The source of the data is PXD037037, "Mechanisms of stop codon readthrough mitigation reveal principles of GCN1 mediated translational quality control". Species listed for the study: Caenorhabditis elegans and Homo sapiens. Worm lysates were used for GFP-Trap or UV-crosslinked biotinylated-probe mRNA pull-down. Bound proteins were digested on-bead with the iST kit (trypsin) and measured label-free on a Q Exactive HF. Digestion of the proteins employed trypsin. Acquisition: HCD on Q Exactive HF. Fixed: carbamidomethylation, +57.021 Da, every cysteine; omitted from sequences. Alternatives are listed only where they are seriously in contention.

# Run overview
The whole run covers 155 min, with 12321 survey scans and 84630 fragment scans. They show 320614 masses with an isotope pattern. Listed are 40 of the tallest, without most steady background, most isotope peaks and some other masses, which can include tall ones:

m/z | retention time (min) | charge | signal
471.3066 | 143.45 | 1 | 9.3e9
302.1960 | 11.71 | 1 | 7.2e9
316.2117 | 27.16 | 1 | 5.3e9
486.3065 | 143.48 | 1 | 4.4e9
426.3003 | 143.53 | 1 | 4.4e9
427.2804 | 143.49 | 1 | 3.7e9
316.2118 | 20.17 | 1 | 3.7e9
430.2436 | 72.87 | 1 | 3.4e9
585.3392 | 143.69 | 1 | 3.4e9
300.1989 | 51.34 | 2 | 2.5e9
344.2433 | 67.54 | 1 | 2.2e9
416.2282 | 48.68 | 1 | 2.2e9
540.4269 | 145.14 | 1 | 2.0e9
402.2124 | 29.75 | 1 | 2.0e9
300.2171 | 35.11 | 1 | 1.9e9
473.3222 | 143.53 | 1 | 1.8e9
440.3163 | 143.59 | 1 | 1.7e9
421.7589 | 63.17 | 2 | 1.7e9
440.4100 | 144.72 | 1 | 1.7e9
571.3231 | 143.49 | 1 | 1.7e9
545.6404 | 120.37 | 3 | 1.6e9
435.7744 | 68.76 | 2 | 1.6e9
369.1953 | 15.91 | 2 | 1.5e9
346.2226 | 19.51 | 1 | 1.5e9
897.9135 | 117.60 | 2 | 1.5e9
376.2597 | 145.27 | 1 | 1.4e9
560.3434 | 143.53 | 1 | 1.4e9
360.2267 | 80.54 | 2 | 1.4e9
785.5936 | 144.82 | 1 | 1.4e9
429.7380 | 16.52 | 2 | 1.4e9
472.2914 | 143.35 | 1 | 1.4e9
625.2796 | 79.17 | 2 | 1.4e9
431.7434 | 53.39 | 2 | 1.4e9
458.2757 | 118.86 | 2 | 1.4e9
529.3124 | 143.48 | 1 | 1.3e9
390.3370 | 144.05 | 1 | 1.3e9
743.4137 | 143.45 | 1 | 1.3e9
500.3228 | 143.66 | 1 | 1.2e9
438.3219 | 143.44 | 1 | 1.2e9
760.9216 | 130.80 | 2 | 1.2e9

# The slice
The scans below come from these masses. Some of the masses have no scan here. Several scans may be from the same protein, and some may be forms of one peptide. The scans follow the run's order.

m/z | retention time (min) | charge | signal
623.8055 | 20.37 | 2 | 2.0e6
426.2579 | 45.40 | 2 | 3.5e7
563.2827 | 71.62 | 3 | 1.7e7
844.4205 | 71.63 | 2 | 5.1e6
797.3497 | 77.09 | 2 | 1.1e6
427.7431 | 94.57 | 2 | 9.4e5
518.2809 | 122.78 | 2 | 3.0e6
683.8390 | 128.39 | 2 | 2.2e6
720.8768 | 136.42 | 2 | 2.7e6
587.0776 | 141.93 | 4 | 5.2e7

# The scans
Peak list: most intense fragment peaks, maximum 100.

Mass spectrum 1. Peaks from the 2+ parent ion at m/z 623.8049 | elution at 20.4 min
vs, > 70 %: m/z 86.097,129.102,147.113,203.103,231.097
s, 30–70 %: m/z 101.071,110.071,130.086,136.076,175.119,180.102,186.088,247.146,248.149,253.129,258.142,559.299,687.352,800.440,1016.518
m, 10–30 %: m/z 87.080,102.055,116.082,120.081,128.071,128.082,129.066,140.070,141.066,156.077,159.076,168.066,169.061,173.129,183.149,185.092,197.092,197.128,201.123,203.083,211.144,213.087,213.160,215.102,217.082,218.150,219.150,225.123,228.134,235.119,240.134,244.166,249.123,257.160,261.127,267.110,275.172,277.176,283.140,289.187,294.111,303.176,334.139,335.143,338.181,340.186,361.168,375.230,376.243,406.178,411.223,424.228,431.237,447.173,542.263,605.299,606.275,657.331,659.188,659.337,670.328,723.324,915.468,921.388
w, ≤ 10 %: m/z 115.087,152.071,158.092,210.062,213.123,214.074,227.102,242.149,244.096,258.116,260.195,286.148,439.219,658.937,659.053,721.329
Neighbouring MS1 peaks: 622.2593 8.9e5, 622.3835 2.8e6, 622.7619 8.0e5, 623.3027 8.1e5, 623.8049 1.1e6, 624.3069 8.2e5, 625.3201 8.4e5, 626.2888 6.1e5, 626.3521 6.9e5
Peaks accounted for: 175.12 [y1 +R], 303.18 [y2 +Q], 431.24 [y3 +Q], 559.30 [y4 +Q], 687.35 [y5 +Q], 800.44 [y6 +L], 915.47 [y7 +D], 1016.52 [y8 +T], 231.10 [b2 +TE], 447.17 [b4 +TD], 158.09 [y1-NH3], 286.15 [y2-NH3], 542.26 [y4-NH3], 670.33 [y5-NH3], 213.09 [b2-H2O], 203.10 [a2], 86.10 [L/I immonium], 101.07 [Q immonium], 102.06 [E immonium]
Hits:
- TETDLQQQQR: 99%

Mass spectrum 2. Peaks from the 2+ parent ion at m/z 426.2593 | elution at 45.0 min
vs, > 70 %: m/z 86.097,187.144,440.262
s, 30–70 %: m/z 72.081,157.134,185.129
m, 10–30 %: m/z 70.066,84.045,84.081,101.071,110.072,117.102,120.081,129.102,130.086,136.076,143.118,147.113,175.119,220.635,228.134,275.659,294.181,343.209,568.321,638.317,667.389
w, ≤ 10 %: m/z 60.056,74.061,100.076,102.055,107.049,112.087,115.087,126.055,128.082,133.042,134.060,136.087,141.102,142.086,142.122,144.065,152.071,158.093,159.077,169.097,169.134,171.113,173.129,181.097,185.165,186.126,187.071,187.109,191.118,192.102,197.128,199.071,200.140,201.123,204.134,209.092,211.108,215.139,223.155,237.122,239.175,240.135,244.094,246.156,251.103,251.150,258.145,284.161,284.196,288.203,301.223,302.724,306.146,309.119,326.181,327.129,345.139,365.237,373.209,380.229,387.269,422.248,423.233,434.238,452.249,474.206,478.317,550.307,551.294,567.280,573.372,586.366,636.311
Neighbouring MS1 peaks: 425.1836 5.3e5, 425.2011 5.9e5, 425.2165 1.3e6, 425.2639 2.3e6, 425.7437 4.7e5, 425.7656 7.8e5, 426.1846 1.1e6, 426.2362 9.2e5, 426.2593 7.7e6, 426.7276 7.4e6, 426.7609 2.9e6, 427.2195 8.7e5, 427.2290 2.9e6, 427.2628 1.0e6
Peaks accounted for: 175.12 [y1 +R], 246.16 [y2 +A], 343.21 [y3 +P], 440.26 [y4 +P], 220.64 [y4 2+], 568.32 [y5 +Q], 667.39 [y6 +V], 185.13 [b2 +AL], 284.20 [b3 +V], 158.09 [y1-NH3], 326.18 [y3-NH3], 422.25 [y4-H2O], 423.23 [y4-NH3], 551.29 [y5-NH3], 157.13 [a2], 141.10 [PA-CO internal], 169.10 [PA internal], 200.14 [VQ-CO internal], 228.13 [VQ internal], 70.07 [P immonium], 72.08 [V immonium], 84.05 [Q-NH3 immonium], 86.10 [L/I immonium], 101.07 [Q immonium], 112.09 [R-NH3 immonium]
Hits:
- ALVQPPAR: 99%

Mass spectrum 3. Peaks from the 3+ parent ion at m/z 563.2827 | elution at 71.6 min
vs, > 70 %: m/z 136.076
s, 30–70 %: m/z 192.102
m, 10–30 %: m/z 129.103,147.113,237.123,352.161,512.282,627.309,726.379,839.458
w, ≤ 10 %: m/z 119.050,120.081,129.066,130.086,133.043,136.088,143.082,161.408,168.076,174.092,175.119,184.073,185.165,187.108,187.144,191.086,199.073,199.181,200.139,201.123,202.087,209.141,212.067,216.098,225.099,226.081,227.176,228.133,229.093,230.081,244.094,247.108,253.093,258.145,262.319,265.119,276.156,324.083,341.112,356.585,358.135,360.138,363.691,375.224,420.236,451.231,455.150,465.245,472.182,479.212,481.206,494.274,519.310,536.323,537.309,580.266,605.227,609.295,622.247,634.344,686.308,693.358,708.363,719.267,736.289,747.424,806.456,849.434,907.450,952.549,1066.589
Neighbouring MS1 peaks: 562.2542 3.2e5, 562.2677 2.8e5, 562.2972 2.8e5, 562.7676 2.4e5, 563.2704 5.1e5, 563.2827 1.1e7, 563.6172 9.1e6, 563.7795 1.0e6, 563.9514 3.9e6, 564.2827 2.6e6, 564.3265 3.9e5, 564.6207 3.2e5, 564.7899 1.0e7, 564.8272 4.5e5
Peaks accounted for: 147.11 [y1 +K], 276.16 [y2 +E], 375.22 [y3 +V], 512.28 [y4 +H], 627.31 [y5 +D], 726.38 [y6 +V], 363.69 [y6 2+], 839.46 [y7 +L], 420.24 [y7 2+], 952.55 [y8 +I], 1066.59 [y9 +N], 265.12 [b2 +YT], 622.25 [b5 +NNE], 736.29 [b6 +N], 129.10 [y1-H2O], 130.09 [y1-NH3], 258.15 [y2-H2O], 494.27 [y4-H2O], 609.30 [y5-H2O], 708.36 [y6-H2O], 247.11 [b2-H2O], 605.23 [b5-NH3], 719.27 [b6-NH3], 237.12 [a2], 199.18 [IL-CO internal], 200.14 [NI-CO internal], 216.10 [TN internal], 225.10 [DH-CO internal], 226.08 [NE-H2O internal], 227.18 [IL internal], 228.13 [NI internal], 229.09 [NN internal], 244.09 [NE internal], 253.09 [DH internal], 352.16 [VDH internal], 358.14 [NNE internal], 451.23 [VDHV internal], 465.25 [LVDH internal], 472.18 [NNEN internal], 481.21 [DHVE internal], 136.08 [Y immonium]
Hits:
- YTNNENILVDHVEK: 99%

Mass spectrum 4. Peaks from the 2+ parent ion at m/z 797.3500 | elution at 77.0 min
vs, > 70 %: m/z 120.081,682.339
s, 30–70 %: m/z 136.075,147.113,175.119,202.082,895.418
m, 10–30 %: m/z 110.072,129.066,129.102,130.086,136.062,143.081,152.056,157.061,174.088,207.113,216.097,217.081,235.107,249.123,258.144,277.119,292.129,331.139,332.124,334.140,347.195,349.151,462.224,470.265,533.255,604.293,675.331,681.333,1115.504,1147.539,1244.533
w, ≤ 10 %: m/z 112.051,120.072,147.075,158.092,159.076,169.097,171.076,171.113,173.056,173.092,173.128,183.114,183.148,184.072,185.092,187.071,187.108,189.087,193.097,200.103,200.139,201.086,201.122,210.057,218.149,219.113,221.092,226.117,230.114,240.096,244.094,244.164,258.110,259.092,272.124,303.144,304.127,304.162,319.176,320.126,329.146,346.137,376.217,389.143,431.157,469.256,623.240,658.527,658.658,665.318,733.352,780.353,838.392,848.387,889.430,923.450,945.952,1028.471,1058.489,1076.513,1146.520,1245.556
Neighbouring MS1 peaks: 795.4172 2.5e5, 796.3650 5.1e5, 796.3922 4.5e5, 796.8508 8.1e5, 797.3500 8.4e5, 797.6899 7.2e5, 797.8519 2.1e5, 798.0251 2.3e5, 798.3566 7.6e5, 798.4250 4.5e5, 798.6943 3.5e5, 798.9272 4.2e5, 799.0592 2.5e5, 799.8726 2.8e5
Peaks accounted for: 147.11 [y1 +K], 347.20 [y3 +AE], 462.22 [y4 +D], 533.26 [y5 +A], 604.29 [y6 +A], 675.33 [y7 +A], 838.39 [y8 +Y], 895.42 [y9 +G], 1058.49 [y10 +Y], 1115.50 [y11 +G], 1244.53 [y12 +E], 202.08 [b2 +NS], 349.15 [b3 +F], 129.10 [y1-H2O], 130.09 [y1-NH3], 258.14 [y2-H2O], 184.07 [b2-H2O], 331.14 [b3-H2O], 332.12 [b3-NH3], 174.09 [a2], 258.11 [AAD internal], 292.13 [GYA internal], 329.15 [AAAD internal], 334.14 [FEG internal], 120.08 [F immonium], 136.08 [Y immonium]
Hits:
- NSFEGYGYAAADAEK picked at isotope +1: 99%

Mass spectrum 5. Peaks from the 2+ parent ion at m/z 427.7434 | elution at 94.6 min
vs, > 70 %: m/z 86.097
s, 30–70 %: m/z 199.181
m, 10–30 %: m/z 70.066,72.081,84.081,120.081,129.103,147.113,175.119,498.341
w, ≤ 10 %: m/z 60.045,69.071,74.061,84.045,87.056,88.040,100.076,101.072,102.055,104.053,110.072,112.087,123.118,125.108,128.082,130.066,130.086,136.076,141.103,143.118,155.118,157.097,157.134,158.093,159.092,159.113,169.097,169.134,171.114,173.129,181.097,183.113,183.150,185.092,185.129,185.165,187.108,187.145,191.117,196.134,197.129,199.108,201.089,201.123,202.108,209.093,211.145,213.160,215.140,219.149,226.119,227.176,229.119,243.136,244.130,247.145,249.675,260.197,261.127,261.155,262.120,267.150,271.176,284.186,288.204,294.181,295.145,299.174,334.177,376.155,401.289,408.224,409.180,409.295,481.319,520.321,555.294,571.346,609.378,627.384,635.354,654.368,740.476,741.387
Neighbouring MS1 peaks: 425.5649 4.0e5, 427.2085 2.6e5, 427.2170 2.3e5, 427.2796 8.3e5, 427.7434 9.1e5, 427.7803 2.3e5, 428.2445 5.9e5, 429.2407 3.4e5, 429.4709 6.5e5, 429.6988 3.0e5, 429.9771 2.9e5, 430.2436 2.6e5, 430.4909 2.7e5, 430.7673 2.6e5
Peaks accounted for: 147.11 [y1 +K], 261.16 [y2 +N], 408.22 [y3 +F], 555.29 [y4 +F], 741.39 [y6 +SV], 201.12 [b2 +LS], 129.10 [y1-H2O], 130.09 [y1-NH3], 244.13 [y2-NH3], 183.11 [b2-H2O], 173.13 [a2], 159.11 [SV-CO internal], 169.10 [SV-H2O internal], 187.11 [SV internal], 219.15 [VF-CO internal], 247.15 [VF internal], 262.12 [FN internal], 267.15 [FF-CO internal], 295.15 [FF internal], 334.18 [SVF internal], 60.05 [S immonium], 72.08 [V immonium], 84.08 [K-NH3 immonium], 86.10 [L/I immonium], 87.06 [N immonium], 120.08 [F immonium]
Hits:
- LSVFFNK: 99%

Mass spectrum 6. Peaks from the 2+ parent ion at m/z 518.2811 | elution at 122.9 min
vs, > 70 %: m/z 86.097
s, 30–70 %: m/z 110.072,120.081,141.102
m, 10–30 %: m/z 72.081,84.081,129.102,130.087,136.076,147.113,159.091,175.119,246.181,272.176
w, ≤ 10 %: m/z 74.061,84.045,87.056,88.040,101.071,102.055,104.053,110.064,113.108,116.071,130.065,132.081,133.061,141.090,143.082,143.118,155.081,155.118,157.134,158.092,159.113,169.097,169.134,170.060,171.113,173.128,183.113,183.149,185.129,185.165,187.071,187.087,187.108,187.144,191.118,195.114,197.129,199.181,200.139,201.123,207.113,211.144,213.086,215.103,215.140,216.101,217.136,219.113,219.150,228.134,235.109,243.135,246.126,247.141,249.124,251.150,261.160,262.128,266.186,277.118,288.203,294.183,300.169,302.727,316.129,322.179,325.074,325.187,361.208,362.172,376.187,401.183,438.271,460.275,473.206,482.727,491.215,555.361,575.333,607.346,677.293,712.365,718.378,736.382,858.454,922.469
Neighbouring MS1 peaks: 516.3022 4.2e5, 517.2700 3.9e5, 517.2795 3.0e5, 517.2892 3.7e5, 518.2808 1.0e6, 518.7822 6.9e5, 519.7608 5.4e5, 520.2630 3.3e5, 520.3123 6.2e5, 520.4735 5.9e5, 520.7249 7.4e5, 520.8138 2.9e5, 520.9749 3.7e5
Peaks accounted for: 147.11 [y1 +K], 246.18 [y2 +V], 361.21 [y3 +D], 460.28 [y4 +V], 607.35 [y5 +F], 736.38 [y6 +E], 922.47 [y7 +W], 300.17 [b2 +IW], 129.10 [y1-H2O], 130.09 [y1-NH3], 718.38 [y6-H2O], 272.18 [a2], 187.11 [VD-CO internal], 215.10 [VD internal], 249.12 [EF-CO internal], 277.12 [EF internal], 316.13 [WE internal], 362.17 [FVD internal], 376.19 [EFV internal], 491.22 [EFVD internal], 72.08 [V immonium], 84.05 [E-H2O immonium], 84.08 [K-NH3 immonium], 86.10 [L/I immonium], 88.04 [D immonium], 102.06 [E immonium], 120.08 [F immonium], 159.09 [W immonium]
Hits:
- IWEFVDVK: 99%

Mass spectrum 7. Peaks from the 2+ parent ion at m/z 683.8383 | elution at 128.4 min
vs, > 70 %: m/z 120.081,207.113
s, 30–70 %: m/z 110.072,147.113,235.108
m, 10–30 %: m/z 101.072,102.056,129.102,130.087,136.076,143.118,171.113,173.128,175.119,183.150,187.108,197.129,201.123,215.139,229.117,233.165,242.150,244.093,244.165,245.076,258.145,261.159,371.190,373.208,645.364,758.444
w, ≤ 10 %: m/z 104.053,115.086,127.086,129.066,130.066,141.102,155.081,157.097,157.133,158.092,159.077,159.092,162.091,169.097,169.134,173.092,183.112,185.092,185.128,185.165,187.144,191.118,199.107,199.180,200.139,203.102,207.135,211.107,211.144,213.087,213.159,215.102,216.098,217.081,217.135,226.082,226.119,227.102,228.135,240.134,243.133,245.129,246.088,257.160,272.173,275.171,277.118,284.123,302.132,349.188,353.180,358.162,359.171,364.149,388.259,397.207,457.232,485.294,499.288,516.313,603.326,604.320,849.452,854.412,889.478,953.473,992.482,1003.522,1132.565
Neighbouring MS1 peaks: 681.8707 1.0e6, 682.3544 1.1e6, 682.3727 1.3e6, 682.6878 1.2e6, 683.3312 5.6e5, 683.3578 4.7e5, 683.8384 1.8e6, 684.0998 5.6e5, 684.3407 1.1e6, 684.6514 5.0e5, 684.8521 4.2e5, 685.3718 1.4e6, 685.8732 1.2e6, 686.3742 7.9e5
Peaks accounted for: 147.11 [y1 +K], 275.17 [y2 +Q], 388.26 [y3 +L], 516.31 [y4 +Q], 645.36 [y5 +E], 758.44 [y6 +I], 889.48 [y7 +M], 1003.52 [y8 +N], 1132.57 [y9 +E], 235.11 [b2 +SF], 364.15 [b3 +E], 129.10 [y1-H2O], 130.09 [y1-NH3], 257.16 [y2-H2O], 258.15 [y2-NH3], 499.29 [y4-NH3], 207.11 [a2], 353.18 [IEQ-H2O internal], 371.19 [IEQ internal], 101.07 [Q immonium], 102.06 [E immonium], 104.05 [M immonium], 120.08 [F immonium]
Hits:
- SFENMIEQLQK: 99%

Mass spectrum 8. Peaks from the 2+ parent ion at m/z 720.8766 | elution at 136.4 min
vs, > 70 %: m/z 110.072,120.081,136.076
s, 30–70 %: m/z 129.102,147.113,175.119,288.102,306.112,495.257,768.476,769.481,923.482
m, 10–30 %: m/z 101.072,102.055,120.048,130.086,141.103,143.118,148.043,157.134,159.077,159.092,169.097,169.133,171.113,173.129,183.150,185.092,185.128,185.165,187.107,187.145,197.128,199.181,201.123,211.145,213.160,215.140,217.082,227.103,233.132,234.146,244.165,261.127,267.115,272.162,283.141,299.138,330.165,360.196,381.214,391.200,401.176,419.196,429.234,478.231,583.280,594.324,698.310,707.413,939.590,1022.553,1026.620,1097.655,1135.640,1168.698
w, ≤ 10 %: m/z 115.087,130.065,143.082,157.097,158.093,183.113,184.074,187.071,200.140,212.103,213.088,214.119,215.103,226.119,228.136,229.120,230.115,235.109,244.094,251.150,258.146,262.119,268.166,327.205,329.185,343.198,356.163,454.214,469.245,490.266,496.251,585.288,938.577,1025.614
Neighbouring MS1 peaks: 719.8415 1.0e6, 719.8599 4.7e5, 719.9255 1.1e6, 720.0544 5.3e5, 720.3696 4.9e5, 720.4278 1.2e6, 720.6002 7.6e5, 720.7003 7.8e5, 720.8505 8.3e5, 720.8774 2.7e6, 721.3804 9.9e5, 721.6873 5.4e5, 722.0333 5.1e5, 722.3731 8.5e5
Peaks accounted for: 147.11 [y1 +K], 234.15 [y2 +S], 381.21 [y3 +F], 495.26 [y4 +N], 594.32 [y5 +V], 707.41 [y6 +L], 923.48 [y8 +SE], 1022.55 [y9 +V], 1135.64 [y10 +L], 159.08 [b2 +GT], 306.11 [b3 +M(ox)], 419.20 [b4 +L], 129.10 [y1-H2O], 130.09 [y1-NH3], 478.23 [y4-NH3], 288.10 [b3-H2O], 391.20 [a4], 327.21 [LVN internal], 330.17 [SEL internal], 360.20 [M(ox)LV internal], 429.23 [LVSE internal], 102.06 [E immonium], 120.08 [F immonium]
Hits:
- GTM(ox)LVSELVNFSK: 99%

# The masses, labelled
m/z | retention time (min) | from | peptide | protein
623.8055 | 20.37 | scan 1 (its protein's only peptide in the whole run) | TETDLQQQQR | mbk-1 (rests on one peptide)
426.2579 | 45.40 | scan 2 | ALVQPPAR | skat-1
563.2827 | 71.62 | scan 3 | YTNNENILVDHVEK | mel-32
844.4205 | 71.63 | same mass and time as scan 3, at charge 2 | YTNNENILVDHVEK | mel-32
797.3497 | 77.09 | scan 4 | NSFEGYGYAAADAEK picked at isotope +1 | Nucleolar protein 9 (Q23591)
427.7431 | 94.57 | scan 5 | LSVFFNK | SPK domain-containing protein (H2L0A7)
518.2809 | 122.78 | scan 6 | IWEFVDVK | Nucleolar protein 9 (Q23591)
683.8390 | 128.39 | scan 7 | SFENMIEQLQK | SPK domain-containing protein (H2L0A7)
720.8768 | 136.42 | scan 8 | GTM(ox)LVSELVNFSK | Nucleolar protein 9 (Q23591)
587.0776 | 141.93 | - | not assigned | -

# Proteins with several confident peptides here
- Scans 4, 6 and 8: 3 peptides of Nucleolar protein 9 (CELE_ZK792.5, Q23591). These scans cover residues 18-32, 508-520 and 591-598 of its 645 residues.
- Scans 5 and 7: 2 peptides of SPK domain-containing protein (CELE_H05C05.2, H2L0A7). These scans cover residues 34-40 and 420-430 of its 436 residues.